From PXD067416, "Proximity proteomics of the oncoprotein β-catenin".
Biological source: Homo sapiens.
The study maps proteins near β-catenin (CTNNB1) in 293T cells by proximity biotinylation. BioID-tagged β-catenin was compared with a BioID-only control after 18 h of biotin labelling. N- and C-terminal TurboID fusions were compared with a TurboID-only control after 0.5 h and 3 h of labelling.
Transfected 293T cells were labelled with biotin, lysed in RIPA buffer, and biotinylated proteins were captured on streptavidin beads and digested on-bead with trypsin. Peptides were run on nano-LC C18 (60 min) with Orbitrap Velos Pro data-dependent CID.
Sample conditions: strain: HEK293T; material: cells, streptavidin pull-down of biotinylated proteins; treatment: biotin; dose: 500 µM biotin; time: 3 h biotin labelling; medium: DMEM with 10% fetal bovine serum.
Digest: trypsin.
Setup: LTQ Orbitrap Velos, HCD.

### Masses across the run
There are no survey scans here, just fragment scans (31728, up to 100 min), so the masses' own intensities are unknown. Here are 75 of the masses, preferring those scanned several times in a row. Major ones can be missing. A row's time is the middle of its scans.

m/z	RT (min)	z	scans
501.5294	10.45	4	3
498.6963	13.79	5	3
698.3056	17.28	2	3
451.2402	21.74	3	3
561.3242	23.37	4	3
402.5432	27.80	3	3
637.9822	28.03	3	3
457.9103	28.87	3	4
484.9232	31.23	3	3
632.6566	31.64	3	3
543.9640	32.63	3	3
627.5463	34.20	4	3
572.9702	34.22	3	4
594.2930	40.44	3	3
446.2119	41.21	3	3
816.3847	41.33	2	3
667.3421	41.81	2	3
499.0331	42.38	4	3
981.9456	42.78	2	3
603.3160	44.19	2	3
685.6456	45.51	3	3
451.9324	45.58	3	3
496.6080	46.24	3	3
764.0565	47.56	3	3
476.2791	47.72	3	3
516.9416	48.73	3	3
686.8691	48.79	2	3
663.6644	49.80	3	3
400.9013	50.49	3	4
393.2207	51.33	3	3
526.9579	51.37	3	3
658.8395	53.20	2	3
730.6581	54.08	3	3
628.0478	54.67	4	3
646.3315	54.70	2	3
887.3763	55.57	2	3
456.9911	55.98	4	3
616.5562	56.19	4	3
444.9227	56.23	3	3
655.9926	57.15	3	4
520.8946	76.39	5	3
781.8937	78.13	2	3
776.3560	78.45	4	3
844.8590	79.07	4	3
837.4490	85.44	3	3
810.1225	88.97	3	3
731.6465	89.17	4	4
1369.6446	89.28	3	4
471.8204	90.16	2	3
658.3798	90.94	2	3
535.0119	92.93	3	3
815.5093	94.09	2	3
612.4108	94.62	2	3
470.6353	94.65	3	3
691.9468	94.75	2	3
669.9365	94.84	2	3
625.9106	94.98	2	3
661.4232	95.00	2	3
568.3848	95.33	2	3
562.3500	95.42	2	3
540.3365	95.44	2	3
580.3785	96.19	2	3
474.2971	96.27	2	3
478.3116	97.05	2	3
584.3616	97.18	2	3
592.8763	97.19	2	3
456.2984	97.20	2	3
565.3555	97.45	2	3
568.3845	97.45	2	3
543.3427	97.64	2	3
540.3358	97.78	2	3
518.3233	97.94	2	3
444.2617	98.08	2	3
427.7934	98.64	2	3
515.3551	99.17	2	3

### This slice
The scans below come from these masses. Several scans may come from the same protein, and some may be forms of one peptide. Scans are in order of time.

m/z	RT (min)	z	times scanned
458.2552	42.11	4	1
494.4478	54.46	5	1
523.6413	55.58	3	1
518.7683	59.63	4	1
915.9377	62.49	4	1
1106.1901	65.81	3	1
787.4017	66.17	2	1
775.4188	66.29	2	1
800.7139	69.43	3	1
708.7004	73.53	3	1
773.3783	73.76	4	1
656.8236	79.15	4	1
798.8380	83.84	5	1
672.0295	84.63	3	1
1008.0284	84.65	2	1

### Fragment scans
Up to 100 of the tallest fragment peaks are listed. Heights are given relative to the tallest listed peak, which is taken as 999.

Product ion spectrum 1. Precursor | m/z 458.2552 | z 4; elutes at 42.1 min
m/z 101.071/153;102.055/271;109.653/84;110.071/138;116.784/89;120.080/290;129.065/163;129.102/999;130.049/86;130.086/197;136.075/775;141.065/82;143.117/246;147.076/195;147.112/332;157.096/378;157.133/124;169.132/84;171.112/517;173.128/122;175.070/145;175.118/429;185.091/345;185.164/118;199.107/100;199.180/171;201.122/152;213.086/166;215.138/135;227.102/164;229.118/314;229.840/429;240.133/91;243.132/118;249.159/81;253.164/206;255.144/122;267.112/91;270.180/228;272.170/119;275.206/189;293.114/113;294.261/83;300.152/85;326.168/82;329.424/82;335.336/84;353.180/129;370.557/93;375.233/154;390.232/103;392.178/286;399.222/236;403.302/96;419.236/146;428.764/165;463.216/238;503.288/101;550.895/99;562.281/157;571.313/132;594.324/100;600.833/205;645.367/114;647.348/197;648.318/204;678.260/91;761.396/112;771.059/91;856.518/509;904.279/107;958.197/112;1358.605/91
ID: VAVEYLDPSPEVQKKK
Probability: 0.99
From: Mitotic checkpoint protein BUB3 (BUB3, O43684)
Assigned peaks: 101.071 is immonium Q, 102.055 is immonium E, 129.102 is y1-H2O+, 130.086 is y1-NH3+, 136.075 is immonium Y, 143.117 is a2+, 147.112 is y1+, 171.112 is b2+, 270.180 is b3+, 275.206 is y2+, 300.152 is internal AVE, 326.168 is internal LDP, 392.178 is internal VEY, 399.222 is b4+, 403.302 is y3+, 428.764 is y7++, 463.216 is internal AVEY, 562.281 is b5+, 856.518 is y7+

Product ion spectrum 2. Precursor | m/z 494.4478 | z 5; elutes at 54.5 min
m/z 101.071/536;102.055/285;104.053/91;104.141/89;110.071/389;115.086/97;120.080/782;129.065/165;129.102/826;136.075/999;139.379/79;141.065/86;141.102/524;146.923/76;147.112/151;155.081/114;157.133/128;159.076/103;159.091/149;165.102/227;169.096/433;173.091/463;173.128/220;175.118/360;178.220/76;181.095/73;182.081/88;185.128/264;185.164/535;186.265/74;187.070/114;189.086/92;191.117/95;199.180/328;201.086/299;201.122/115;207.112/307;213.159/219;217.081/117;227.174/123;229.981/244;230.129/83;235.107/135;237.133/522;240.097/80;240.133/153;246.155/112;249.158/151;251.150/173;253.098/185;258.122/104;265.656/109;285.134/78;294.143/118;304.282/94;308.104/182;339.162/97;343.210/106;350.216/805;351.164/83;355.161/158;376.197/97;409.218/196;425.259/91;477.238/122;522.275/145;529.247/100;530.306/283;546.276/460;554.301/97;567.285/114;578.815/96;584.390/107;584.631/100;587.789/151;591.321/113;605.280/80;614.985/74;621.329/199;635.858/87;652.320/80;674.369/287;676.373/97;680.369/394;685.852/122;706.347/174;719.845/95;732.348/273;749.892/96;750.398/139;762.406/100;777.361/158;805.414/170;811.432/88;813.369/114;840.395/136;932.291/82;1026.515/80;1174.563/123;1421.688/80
ID: VHLPTQPAADTYSEFHKHYAR
Probability: 0.99
From: BCL-6 corepressor (BCOR, Q6W2J9)
Assigned peaks: 101.071 is immonium Q, 102.055 is immonium E, 110.071 is immonium H, 120.080 is immonium F, 136.075 is immonium Y, 175.118 is y1+, 237.133 is b2+, 240.133 is internal PAA, 246.155 is y2+, 265.656 is b5-H2O++, 350.216 is b3+, 355.161 is internal PAAD, 409.218 is y3+, 529.247 is y4-NH3+, 530.306 is b5-H2O+, 546.276 is y4+, 587.789 is y9++, 674.369 is y5+, 676.373 is b6+, 719.845 is y11++, 777.361 is y12++, 811.432 is y6+, 1174.563 is y9+

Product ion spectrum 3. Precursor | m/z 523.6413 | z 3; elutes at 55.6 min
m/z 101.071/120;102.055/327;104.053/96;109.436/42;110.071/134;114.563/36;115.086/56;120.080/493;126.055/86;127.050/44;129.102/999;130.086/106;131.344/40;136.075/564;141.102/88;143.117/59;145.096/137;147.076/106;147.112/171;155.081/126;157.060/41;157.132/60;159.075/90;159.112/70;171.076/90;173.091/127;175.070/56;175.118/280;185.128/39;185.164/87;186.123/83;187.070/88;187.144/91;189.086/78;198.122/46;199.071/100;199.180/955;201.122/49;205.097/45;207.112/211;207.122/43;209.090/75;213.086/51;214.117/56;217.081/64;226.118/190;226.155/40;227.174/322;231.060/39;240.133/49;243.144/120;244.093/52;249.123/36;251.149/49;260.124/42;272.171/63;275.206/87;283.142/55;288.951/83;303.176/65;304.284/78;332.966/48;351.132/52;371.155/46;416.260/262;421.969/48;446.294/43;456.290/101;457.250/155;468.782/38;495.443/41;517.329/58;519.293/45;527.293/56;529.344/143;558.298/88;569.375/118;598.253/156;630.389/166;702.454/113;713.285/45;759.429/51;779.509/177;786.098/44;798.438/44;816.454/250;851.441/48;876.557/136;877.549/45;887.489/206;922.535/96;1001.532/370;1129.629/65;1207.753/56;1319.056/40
ID: LIVNKNAGETLLQR
Probability: 0.99
From: BCL-6 corepressor (BCOR, Q6W2J9) (or a close relative)
Assigned peaks: 101.071 is immonium Q, 102.055 is immonium E, 175.118 is y1+, 199.180 is a2+, 227.174 is b2+, 303.176 is y2+, 416.260 is y3+, 529.344 is y4+, 630.389 is y5+, 759.429 is y6+, 798.438 is y7-H2O+, 816.454 is y7+, 887.489 is y8+, 1001.532 is y9+, 1129.629 is y10+

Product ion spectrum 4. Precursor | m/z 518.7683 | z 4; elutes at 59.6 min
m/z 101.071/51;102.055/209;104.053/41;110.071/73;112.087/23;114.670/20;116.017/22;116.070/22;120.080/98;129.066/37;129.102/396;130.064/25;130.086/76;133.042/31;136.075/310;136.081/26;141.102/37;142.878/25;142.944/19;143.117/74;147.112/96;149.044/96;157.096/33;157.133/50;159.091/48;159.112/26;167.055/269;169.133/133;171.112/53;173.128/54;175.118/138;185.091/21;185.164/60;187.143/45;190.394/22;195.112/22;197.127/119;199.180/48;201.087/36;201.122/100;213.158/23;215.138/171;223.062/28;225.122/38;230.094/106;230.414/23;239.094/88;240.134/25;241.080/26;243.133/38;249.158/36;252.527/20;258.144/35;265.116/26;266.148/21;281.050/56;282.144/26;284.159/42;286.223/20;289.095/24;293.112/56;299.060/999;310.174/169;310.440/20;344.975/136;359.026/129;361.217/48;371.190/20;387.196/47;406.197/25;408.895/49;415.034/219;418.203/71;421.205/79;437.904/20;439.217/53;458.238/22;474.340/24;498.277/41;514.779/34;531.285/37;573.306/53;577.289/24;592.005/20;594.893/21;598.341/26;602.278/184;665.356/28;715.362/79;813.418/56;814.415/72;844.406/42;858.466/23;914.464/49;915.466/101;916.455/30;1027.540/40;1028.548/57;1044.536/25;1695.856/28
ID: IGSKENTKEGLAELYEYK
Probability: 0.99
From: Cytoskeleton-associated protein 5 (CKAP5, Q14008)
Assigned peaks: 102.055 is immonium E, 129.102 is y1-H2O+, 130.086 is y1-NH3+, 136.075 is immonium Y, 143.117 is a2+, 147.112 is y1+, 171.112 is b2+, 240.134 is b3-H2O+, 258.144 is b3+, 310.174 is y2+, 371.190 is internal EGLA, 406.197 is internal ELY, 421.205 is y3-H2O+, 439.217 is y3+, 602.278 is y4+, 715.362 is y5+, 844.406 is y6+, 858.466 is b8+, 1044.536 is b10+

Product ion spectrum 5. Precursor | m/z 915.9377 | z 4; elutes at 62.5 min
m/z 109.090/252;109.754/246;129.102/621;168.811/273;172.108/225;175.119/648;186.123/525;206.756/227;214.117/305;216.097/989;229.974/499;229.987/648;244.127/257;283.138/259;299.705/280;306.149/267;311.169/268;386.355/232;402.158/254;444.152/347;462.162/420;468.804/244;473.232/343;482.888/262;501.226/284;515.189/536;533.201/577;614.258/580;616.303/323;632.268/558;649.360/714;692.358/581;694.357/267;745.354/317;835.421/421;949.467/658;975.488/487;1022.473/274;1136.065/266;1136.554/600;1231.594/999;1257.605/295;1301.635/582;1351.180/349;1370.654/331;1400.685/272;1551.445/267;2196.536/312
ID: MGGTDAVITNVSGSVSSAGRPASASPAPNANADGTKTSR picked at isotope +1
Probability: 0.20
Next best: MGGTDAVITNVSGSVSSAGR[+0.9840]PASASPAPNANADGTKTSR (0.15); MGGTDAVITN[+0.9840]VSGSVSSAGRPASASPAPNANADGTKTSR (0.15)
From: BCL-6 corepressor (BCOR, Q6W2J9), if the peptide is right
Assigned peaks for the first candidate: 175.119 is y1+, 216.097 is internal GGT, 244.127 is internal VSG, 283.138 is internal APN, 444.152 is b5-H2O+, 462.162 is b5+, 515.189 is b6-H2O+, 533.201 is b6+, 614.258 is b7-H2O+, 616.303 is y12++, 632.268 is b7+, 649.360 is y6+, 745.354 is b8+, 835.421 is y8+, 949.467 is y9+, 1136.065 is y24++, 1136.554 is y24++ isotope, 1231.594 is y12+, 1257.605 is y27++

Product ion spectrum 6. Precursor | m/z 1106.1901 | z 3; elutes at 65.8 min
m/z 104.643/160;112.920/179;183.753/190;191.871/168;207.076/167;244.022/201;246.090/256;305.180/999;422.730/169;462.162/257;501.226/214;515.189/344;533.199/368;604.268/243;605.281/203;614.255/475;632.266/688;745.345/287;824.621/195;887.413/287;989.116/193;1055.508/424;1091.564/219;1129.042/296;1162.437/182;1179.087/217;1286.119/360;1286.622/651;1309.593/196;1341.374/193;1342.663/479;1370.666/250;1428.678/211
ID: MGGTDAVITNVSGSVSSAGRPASASPAPNANADGTK picked at isotope +1
Probability: 0.40
From: BCL-6 corepressor (BCOR, Q6W2J9), if the peptide is right
Assigned peaks: 246.090 is b3+, 305.180 is y3+, 462.162 is b5+, 515.189 is b6-H2O+, 533.199 is b6+, 604.268 is a7+, 605.281 is y6+, 614.255 is b7-H2O+, 632.266 is b7+, 745.345 is b8+, 887.413 is y9+, 1055.508 is y11+, 1129.042 is y25++, 1286.119 is y28++, 1286.622 is y28++ isotope, 1342.663 is y29++

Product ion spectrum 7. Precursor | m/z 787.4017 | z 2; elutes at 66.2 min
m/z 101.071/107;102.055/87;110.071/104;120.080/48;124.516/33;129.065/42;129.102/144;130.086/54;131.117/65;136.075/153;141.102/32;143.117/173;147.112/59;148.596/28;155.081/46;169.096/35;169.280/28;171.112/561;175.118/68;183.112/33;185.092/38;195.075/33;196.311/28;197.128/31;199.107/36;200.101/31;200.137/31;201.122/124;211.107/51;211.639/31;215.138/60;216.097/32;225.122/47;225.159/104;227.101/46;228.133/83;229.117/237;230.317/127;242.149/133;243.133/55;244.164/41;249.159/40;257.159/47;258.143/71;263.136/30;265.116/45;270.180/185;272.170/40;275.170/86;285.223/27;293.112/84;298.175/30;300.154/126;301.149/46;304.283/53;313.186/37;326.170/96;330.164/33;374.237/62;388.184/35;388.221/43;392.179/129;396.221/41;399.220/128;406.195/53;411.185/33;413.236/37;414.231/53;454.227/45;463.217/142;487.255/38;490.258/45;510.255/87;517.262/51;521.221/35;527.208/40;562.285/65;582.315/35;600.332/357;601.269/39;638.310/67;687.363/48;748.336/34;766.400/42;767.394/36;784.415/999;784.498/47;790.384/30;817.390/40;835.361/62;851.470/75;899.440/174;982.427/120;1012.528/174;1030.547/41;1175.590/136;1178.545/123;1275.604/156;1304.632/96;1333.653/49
Against scan 1, the neutral mass is about 256.20 Da lighter. Shared peaks include that scan's b2+, b3+, b4+, b5+ and y1+.
ID: VAVEYLDPSPEVQK
Probability: 0.90
From: Mitotic checkpoint protein BUB3 (BUB3, O43684)
Assigned peaks: 101.071 is immonium Q, 102.055 is immonium E, 129.102 is y1-H2O+, 130.086 is y1-NH3+, 136.075 is immonium Y, 143.117 is a2+, 147.112 is y1+, 171.112 is b2+, 185.092 is internal PS, 199.107 is internal PE-CO, 200.137 is internal VQ-CO, 201.122 is internal VE-CO, 211.107 is internal VE-H2O, 227.101 is internal PE, 228.133 is internal VQ, 229.117 is internal VE, 257.159 is y2-H2O+, 258.143 is y2-NH3+, 265.116 is internal EY-CO, 270.180 is b3+, 275.170 is y2+, 293.112 is internal EY, 300.154 is internal AVE, 326.170 is internal LDP, 374.237 is y3+, 388.184 is internal EYL-H2O, 392.179 is internal VEY, 399.220 is b4+, 406.195 is internal EYL, 411.185 is internal PSPE, 454.227 is internal PEVQ, 463.217 is internal AVEY, 510.255 is internal PSPEV, 521.221 is internal EYLD, 562.285 is b5+, 600.332 is y5+, 638.310 is internal PSPEVQ, 687.363 is y6+, 766.400 is y7-H2O+, 767.394 is y7-NH3+, 784.415 is y7+, 899.440 is y8+, 1012.528 is y9+, 1175.590 is y10+, 1304.632 is y11+

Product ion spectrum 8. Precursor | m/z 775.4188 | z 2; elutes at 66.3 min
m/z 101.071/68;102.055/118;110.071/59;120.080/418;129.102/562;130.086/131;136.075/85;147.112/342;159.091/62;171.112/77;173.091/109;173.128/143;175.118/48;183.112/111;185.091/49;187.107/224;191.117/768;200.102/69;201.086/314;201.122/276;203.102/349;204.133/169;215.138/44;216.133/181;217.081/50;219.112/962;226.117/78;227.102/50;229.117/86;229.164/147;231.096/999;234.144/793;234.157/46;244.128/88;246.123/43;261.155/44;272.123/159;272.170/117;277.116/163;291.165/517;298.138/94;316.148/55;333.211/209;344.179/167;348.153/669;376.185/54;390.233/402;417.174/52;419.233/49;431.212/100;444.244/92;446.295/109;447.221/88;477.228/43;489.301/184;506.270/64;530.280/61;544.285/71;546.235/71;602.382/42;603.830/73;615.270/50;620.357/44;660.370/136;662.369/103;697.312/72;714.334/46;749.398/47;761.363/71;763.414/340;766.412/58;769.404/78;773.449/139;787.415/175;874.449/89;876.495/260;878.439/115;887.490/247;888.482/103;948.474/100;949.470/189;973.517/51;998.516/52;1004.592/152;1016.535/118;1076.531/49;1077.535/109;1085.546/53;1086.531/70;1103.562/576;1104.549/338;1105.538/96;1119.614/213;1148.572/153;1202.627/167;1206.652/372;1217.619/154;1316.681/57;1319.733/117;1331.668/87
ID: TEISDKITSELVSK
Probability: 0.99
From: Cytoskeleton-associated protein 5 (CKAP5, Q14008)
Assigned peaks: 102.055 is immonium E, 129.102 is y1-H2O+, 130.086 is y1-NH3+, 147.112 is y1+, 203.102 is a2+, 216.133 is y2-H2O+, 231.096 is b2+, 234.144 is y2+, 298.138 is internal ISD-H2O, 316.148 is internal ISD, 333.211 is y3+, 344.179 is b3+, 431.212 is b4+, 444.244 is internal ISDK, 446.295 is y4+, 546.235 is b5+, 603.830 is y11++, 660.370 is y12++, 662.369 is y6+, 763.414 is y7+, 766.412 is precursor-H2O++, 769.404 is b7-H2O+, 787.415 is b7+, 876.495 is y8+, 1004.592 is y9+, 1086.531 is b10-H2O+, 1119.614 is y10+, 1206.652 is y11+, 1217.619 is b11+, 1316.681 is b12+, 1319.733 is y12+
Apparently also in the isolation window: AEAEAQAEELSFPR/2 at m/z 774.36, with 175.118 is y1+, 201.086 is b2+, 272.123 is b3+, 272.170 is y2+, 419.233 is y3+, 506.270 is y4+, 948.474 is y8+, 1076.531 is y9+

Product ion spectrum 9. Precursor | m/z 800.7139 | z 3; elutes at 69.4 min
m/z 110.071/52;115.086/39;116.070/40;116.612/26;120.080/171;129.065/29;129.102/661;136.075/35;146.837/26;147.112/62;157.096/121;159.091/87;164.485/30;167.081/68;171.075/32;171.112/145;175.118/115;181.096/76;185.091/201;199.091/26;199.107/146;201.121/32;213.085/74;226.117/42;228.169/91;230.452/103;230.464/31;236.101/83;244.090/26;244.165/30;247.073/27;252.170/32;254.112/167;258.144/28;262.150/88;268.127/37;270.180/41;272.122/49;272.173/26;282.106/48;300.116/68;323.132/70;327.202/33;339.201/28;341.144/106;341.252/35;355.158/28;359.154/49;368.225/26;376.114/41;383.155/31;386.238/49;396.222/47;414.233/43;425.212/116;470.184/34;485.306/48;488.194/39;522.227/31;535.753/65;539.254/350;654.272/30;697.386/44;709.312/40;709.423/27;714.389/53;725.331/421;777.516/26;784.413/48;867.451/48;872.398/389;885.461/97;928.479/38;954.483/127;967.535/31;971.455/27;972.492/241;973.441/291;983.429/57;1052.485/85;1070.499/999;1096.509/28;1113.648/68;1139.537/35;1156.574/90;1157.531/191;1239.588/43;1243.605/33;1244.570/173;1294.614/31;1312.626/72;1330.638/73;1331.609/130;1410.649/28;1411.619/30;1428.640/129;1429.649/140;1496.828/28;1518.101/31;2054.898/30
ID: VKLGSPDSTSPSSSPTFWNYSR
Probability: 0.98
From: Transmembrane protein 209 (TMEM209, Q96SK2)
Assigned peaks: 120.080 is immonium F, 136.075 is immonium Y, 157.096 is internal SP-CO, 159.091 is immonium W, 167.081 is internal SP-H2O, 171.112 is internal LG, 175.118 is y1+, 181.096 is internal PT-H2O, 185.091 is internal SP, 199.107 is internal PT, 213.085 is internal PD, 228.169 is b2+, 254.112 is internal SPS-H2O, 258.144 is internal LGS, 262.150 is y2+, 272.122 is internal SPS, 282.106 is internal SPD-H2O, 300.116 is internal SPD, 341.252 is b3+, 359.154 is internal SPSS, 386.238 is internal KLGS, 425.212 is y3+, 485.306 is b5+, 488.194 is internal PDSTS, 522.227 is y4-NH3+, 535.753 is y8++, 539.254 is y4+, 697.386 is b7+, 725.331 is y5+, 784.413 is b8+, 867.451 is b9-H2O+, 872.398 is y6+, 885.461 is b9+, 954.483 is b10-H2O+, 972.492 is b10+, 973.441 is y7+, 1070.499 is y8+, 1156.574 is b12+, 1157.531 is y9+, 1243.605 is b13+, 1244.570 is y10+, 1312.626 is b14-H2O+, 1330.638 is b14+, 1411.619 is y12-NH3+, 1428.640 is y12+, 1429.649 is y12+ isotope

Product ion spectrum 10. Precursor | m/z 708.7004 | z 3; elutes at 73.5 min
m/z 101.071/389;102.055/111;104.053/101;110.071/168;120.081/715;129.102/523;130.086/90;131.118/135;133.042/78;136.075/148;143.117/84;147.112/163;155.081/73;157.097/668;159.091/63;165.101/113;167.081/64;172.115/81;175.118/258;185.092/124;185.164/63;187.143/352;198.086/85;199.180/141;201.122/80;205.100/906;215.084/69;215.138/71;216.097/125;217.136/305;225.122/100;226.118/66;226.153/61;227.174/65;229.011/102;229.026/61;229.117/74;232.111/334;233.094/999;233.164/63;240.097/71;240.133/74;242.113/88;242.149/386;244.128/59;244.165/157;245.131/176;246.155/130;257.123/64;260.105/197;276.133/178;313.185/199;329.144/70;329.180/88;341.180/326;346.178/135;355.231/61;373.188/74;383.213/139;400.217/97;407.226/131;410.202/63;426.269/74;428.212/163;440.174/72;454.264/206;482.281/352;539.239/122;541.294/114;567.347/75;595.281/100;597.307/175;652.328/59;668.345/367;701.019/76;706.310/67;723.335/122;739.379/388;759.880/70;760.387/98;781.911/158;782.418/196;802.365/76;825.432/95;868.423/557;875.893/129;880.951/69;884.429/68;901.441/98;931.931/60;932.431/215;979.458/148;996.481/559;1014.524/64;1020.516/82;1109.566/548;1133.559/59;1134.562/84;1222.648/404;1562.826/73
ID: TMIQSPSGVILQEAADVHAR picked at isotope +1
Probability: 0.90
From: Desmoplakin (DSP, P15924)
Assigned peaks: 101.071 is immonium Q, 102.055 is immonium E, 104.053 is immonium M, 110.071 is immonium H, 129.102 is internal GV-CO, 157.097 is internal GV, 167.081 is internal SP-H2O, 175.118 is y1+, 185.092 is internal SP, 198.086 is internal QS-H2O, 199.180 is internal IL-CO, 205.100 is a2+, 215.084 is b2-H2O+, 216.097 is internal QS, 217.136 is internal MI-CO, 226.118 is internal SGV-H2O, 227.174 is internal IL, 233.094 is b2+, 242.113 is internal PSG, 242.149 is internal IQ, 244.128 is internal SGV, 245.131 is internal MI, 246.155 is y2+, 329.144 is internal QEA, 329.180 is internal IQS, 341.180 is internal PSGV, 346.178 is b3+, 355.231 is internal ILQ, 373.188 is internal MIQ, 383.213 is y3+, 454.264 is internal PSGVI, 482.281 is y4+, 567.347 is internal PSGVIL, 597.307 is y5+, 668.345 is y6+, 739.379 is y7+, 781.911 is y15++, 782.418 is y15++ isotope, 825.432 is y16++, 868.423 is y8+, 880.951 is y17-NH3++, 901.441 is b9+, 979.458 is y9-NH3+, 996.481 is y9+, 1014.524 is b10+, 1109.566 is y10+, 1222.648 is y11+, 1562.826 is y15+

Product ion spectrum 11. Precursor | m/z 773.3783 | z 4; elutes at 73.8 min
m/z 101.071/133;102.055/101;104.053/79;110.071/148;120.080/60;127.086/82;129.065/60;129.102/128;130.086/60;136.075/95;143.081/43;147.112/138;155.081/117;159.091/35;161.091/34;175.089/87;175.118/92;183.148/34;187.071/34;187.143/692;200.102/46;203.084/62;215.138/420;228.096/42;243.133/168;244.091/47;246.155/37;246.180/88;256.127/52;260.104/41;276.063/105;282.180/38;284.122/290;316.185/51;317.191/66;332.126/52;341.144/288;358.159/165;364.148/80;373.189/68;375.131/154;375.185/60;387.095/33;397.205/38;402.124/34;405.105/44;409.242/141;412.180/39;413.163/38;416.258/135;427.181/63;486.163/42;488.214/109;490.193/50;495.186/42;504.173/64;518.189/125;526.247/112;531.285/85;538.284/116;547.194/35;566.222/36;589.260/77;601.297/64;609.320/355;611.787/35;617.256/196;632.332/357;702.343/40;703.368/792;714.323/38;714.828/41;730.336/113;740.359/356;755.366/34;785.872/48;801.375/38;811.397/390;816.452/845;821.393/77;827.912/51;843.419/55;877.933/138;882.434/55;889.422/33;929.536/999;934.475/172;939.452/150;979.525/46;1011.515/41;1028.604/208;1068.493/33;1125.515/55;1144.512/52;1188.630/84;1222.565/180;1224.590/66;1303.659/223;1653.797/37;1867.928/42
ID: TLTSQDDKPLNYGHALLPGEGAAMAEYVK picked at isotope +1
Probability: 0.90
From: NF-kappa-B-activating protein (NKAP, Q8N5F7)
Assigned peaks: 101.071 is immonium Q, 102.055 is immonium E, 104.053 is immonium M, 110.071 is immonium H, 129.102 is y1-H2O+, 130.086 is y1-NH3+, 136.075 is immonium Y, 147.112 is y1+, 187.143 is a2+, 200.102 is internal GAA, 215.138 is b2+, 244.091 is internal GEG, 246.180 is y2+, 284.122 is internal PGE, 316.185 is b3+, 332.126 is internal MAE, 341.144 is internal PGEG, 364.148 is internal AEY, 397.205 is internal LPGE, 409.242 is y3+, 412.180 is internal PGEGA, 495.186 is internal MAEY, 538.284 is y4+, 609.320 is y5+, 611.787 is y12++, 740.359 is y6+, 785.872 is b14++, 811.397 is y7+, 821.393 is b15++, 877.933 is b16++, 882.434 is y8+, 889.422 is b8+, 934.475 is b17++, 939.452 is y9+, 1011.515 is b19++, 1068.493 is y10+, 1125.515 is y11+, 1222.565 is y12+, 1867.928 is b17+

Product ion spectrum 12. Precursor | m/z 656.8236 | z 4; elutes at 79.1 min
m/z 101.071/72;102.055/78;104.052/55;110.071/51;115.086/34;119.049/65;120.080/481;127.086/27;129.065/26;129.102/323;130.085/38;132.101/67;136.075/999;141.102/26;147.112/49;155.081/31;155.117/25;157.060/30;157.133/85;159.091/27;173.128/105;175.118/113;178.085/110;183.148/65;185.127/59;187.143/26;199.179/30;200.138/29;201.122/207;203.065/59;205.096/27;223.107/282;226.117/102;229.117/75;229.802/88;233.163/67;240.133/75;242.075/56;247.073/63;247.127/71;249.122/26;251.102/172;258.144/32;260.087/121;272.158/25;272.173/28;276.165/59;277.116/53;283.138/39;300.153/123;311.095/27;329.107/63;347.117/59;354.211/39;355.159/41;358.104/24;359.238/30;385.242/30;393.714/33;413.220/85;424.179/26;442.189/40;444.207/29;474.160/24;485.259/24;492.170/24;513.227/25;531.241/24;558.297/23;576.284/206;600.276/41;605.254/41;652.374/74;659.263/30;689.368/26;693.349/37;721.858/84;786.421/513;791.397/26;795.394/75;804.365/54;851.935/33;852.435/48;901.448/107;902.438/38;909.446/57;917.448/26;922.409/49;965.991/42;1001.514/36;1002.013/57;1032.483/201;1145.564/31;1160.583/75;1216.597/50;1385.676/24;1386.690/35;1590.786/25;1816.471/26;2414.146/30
ID: YSDGSIALDIFGPQKMDPIYHTR
Probability: 0.99
From: Tyrosine-protein phosphatase non-receptor type 13 (PTPN13, Q12923)
Assigned peaks: 101.071 is immonium Q, 104.052 is immonium M, 110.071 is immonium H, 120.080 is immonium F, 127.086 is internal GP-CO, 136.075 is immonium Y, 155.081 is internal GP, 157.133 is internal IA-CO, 173.128 is internal SI-CO, 175.118 is y1+, 185.127 is internal IA, 201.122 is internal SI, 203.065 is internal SD, 205.096 is internal FG, 223.107 is a2+, 226.117 is internal PQ, 229.117 is internal LD, 240.133 is internal GSI-H2O, 242.075 is internal SDG-H2O, 247.073 is internal MD, 251.102 is b2+, 258.144 is internal GSI, 260.087 is internal SDG, 272.158 is internal SIA, 276.165 is y2+, 283.138 is internal GPQ, 300.153 is internal ALD, 347.117 is internal SDGS, 354.211 is internal PQK, 385.242 is internal SIAL, 393.714 is y6++, 413.220 is y3+, 485.259 is internal PQKM, 492.170 is b5-H2O+, 576.284 is y4+, 600.276 is internal PQKMD, 605.254 is b6-H2O+, 689.368 is y5+, 693.349 is y11++, 721.858 is y12++, 786.421 is y6+, 795.394 is y13++, 851.935 is y14++, 852.435 is y14++ isotope, 901.448 is y7+, 902.438 is y7+ isotope, 909.446 is y15++, 922.409 is b9+, 965.991 is y16++, 1001.514 is y17++, 1002.013 is y17++ isotope, 1032.483 is y8+, 1160.583 is y9+

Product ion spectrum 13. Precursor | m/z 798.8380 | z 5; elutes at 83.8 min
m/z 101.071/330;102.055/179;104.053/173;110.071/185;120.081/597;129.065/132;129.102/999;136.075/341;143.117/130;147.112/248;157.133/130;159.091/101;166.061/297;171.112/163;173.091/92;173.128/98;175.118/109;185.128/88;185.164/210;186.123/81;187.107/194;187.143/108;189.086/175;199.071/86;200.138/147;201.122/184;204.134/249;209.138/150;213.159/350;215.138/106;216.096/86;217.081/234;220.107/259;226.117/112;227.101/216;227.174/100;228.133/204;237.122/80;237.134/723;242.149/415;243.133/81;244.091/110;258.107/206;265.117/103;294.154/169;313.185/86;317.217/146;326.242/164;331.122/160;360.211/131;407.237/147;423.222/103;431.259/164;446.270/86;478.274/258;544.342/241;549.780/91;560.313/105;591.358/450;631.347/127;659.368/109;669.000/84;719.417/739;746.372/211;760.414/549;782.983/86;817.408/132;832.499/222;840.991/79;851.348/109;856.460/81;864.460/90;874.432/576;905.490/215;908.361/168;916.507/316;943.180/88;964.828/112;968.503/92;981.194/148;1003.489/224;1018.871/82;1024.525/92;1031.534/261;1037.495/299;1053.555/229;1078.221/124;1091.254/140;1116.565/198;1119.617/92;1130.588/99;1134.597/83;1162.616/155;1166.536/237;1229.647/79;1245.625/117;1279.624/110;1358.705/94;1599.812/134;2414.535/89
ID: VHGLALQISENLFSNKVLNALKPEKDVDGVTDINLGK picked at isotope +1
Probability: 0.80
Next best: VHGLALQISENLFSN[+0.9840]KVLNALKPEKDVDGVTDINLGK (0.15)
The 1 Da shift has two readings: isotope or deamidation.
From: Monofunctional C1-tetrahydrofolate synthase, mitochondrial (MTHFD1L, Q6UB35)
Assigned peaks for the first candidate: 101.071 is immonium Q, 102.055 is immonium E, 110.071 is immonium H, 120.081 is immonium F, 129.102 is y1-H2O+, 143.117 is internal GL-CO, 147.112 is y1+, 157.133 is internal LA-CO, 171.112 is internal GL, 173.128 is internal IS-CO, 185.128 is internal LA, 185.164 is internal VL-CO, 186.123 is y2-H2O+, 187.107 is y2-NH3+, 189.086 is internal SE-CO, 199.071 is internal SE-H2O, 200.138 is internal NL-CO, 201.122 is internal IS, 204.134 is y2+, 209.138 is a2+, 213.159 is internal VL, 216.096 is internal EN-CO, 217.081 is internal SE, 227.101 is internal PE, 228.133 is internal NL, 237.134 is b2+, 242.149 is internal LQ, 244.091 is internal EN, 294.154 is b3+, 313.185 is internal ALQ, 317.217 is y3+, 331.122 is internal SEN, 360.211 is b7++, 407.237 is b4+, 431.259 is y4+, 478.274 is b5+, 544.342 is y5+, 591.358 is b6+, 659.368 is y6+, 719.417 is b7+, 760.414 is y7+, 832.499 is b8+, 856.460 is y24+++, 864.460 is y16++, 905.490 is y25+++, 916.507 is y9+, 943.180 is y26+++, 981.194 is y27+++, 1031.534 is y10+, 1119.617 is y21++, 1130.588 is y11+, 1162.616 is b11+, 1245.625 is y12+, 1599.812 is y15+

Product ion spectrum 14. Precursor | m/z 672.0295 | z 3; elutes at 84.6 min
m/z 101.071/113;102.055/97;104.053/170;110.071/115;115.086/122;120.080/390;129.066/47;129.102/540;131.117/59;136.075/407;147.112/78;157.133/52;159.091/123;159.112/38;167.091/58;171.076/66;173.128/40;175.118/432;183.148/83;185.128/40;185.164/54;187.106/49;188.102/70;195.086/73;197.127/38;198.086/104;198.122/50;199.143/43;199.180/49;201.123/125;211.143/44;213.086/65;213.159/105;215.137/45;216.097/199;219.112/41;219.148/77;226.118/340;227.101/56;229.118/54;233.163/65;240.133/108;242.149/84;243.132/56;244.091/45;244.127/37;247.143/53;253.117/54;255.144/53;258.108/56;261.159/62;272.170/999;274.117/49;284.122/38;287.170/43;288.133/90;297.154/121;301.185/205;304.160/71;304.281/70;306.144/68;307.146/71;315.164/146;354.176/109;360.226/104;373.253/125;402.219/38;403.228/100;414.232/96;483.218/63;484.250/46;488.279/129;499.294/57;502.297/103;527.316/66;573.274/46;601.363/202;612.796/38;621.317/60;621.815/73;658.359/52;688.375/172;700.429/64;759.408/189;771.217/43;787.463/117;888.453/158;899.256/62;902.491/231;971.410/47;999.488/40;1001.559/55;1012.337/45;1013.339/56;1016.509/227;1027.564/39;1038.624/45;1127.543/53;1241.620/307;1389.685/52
ID: NTVVLFVPQQEAWVVER
Probability: 0.99
From: Stomatin-like protein 2, mitochondrial (STOML2, Q9UJZ1)
Assigned peaks: 101.071 is immonium Q, 102.055 is immonium E, 120.080 is immonium F, 159.091 is immonium W, 175.118 is y1+, 188.102 is a2+, 198.086 is b2-H2O+, 216.097 is b2+, 287.170 is a3+, 297.154 is b3-H2O+, 304.160 is y2+, 315.164 is b3+, 354.176 is internal PQQ, 360.226 is internal VLF, 403.228 is y3+, 414.232 is b4+, 483.218 is internal PQQE, 502.297 is y4+, 527.316 is b5+, 612.796 is y10-NH3++, 621.317 is y10++, 621.815 is y10++ isotope, 688.375 is y5+, 759.408 is y6+, 888.453 is y7+, 999.488 is y8-NH3+, 1016.509 is y8+, 1127.543 is y9-NH3+, 1241.620 is y10+

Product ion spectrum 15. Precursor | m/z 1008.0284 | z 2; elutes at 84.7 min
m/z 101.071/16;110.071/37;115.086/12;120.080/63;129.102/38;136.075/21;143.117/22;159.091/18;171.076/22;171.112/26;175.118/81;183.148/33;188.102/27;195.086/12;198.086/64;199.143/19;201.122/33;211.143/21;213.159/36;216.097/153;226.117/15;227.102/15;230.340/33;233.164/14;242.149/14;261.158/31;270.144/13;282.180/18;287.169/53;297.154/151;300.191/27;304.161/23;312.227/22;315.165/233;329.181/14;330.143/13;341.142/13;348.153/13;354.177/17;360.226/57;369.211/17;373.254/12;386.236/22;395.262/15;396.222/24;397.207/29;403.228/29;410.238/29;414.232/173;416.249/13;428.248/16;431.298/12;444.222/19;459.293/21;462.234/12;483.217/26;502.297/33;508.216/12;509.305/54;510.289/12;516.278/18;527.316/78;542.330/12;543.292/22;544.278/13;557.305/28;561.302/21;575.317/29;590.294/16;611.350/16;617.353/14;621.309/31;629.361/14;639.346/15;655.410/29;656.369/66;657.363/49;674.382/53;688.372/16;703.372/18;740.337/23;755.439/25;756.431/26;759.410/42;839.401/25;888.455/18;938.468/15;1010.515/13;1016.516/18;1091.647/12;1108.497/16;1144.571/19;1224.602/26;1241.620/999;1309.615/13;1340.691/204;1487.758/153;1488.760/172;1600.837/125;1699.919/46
ID: NTVVLFVPQQEAWVVER picked at isotope +1
Probability: 0.90
From: Stomatin-like protein 2, mitochondrial (STOML2, Q9UJZ1)
Assigned peaks: 101.071 is immonium Q, 120.080 is immonium F, 159.091 is immonium W, 175.118 is y1+, 188.102 is a2+, 198.086 is b2-H2O+, 199.143 is internal VV, 201.122 is internal TV, 213.159 is internal VL, 216.097 is b2+, 226.117 is internal PQ, 233.164 is internal LF-CO, 261.158 is internal LF, 282.180 is internal TVV-H2O, 287.169 is a3+, 297.154 is b3-H2O+, 300.191 is internal TVV, 304.161 is y2+, 312.227 is internal VVL, 315.165 is b3+, 354.177 is internal PQQ, 360.226 is internal VLF, 386.236 is a4+, 396.222 is b4-H2O+, 397.207 is b4-NH3+, 403.228 is y3+, 414.232 is b4+, 459.293 is internal VVLF, 483.217 is internal PQQE, 502.297 is y4+, 509.305 is b5-H2O+, 510.289 is b5-NH3+, 527.316 is b5+, 621.309 is y10++, 656.369 is b6-H2O+, 657.363 is b6-NH3+, 674.382 is b6+, 688.372 is y5+, 740.337 is internal PQQEAW, 755.439 is b7-H2O+, 756.431 is b7-NH3+, 759.410 is y6+, 888.455 is y7+, 1016.516 is y8+, 1144.571 is y9+, 1224.602 is y10-NH3+, 1241.620 is y10+, 1340.691 is y11+, 1487.758 is y12+, 1488.760 is y12+ isotope, 1600.837 is y13+, 1699.919 is y14+

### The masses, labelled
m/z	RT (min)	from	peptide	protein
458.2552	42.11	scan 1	VAVEYLDPSPEVQKKK	BUB3
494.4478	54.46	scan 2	VHLPTQPAADTYSEFHKHYAR	BCOR
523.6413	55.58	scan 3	LIVNKNAGETLLQR	BCOR (or a close relative)
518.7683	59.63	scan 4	IGSKENTKEGLAELYEYK	CKAP5
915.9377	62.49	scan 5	MGGTDAVITNVSGSVSSAGRPASASPAPNANADGTKTSR picked at isotope +1 (only a guess)	BCOR, if the peptide is right
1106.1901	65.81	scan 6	MGGTDAVITNVSGSVSSAGRPASASPAPNANADGTK picked at isotope +1 (only a guess)	BCOR, if the peptide is right
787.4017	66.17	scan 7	VAVEYLDPSPEVQK	BUB3
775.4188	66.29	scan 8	TEISDKITSELVSK	CKAP5
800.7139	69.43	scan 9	VKLGSPDSTSPSSSPTFWNYSR	TMEM209
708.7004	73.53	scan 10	TMIQSPSGVILQEAADVHAR picked at isotope +1	DSP
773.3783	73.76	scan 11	TLTSQDDKPLNYGHALLPGEGAAMAEYVK picked at isotope +1	NKAP
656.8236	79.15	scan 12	YSDGSIALDIFGPQKMDPIYHTR	PTPN13
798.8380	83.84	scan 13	VHGLALQISENLFSNKVLNALKPEKDVDGVTDINLGK picked at isotope +1 (uncertain)	MTHFD1L
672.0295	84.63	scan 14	NTVVLFVPQQEAWVVER	STOML2
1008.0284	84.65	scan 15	NTVVLFVPQQEAWVVER picked at isotope +1	STOML2

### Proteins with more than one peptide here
- Scans 1 and 7: 2 peptides of Mitotic checkpoint protein BUB3 (BUB3, O43684). These scans cover residues 203-218 of its 328 residues.
- Scans 2 and 3: 2 peptides of BCL-6 corepressor (BCOR, Q6W2J9). These scans cover residues 343-363 and 1456-1469 of its 1755 residues. 1 of the peptides could also come from a close relative. Scans 5 and 6 may belong here too.
- Scans 4 and 8: 2 peptides of Cytoskeleton-associated protein 5 (CKAP5, Q14008). These scans cover residues 855-868 and 1840-1857 of its 2032 residues.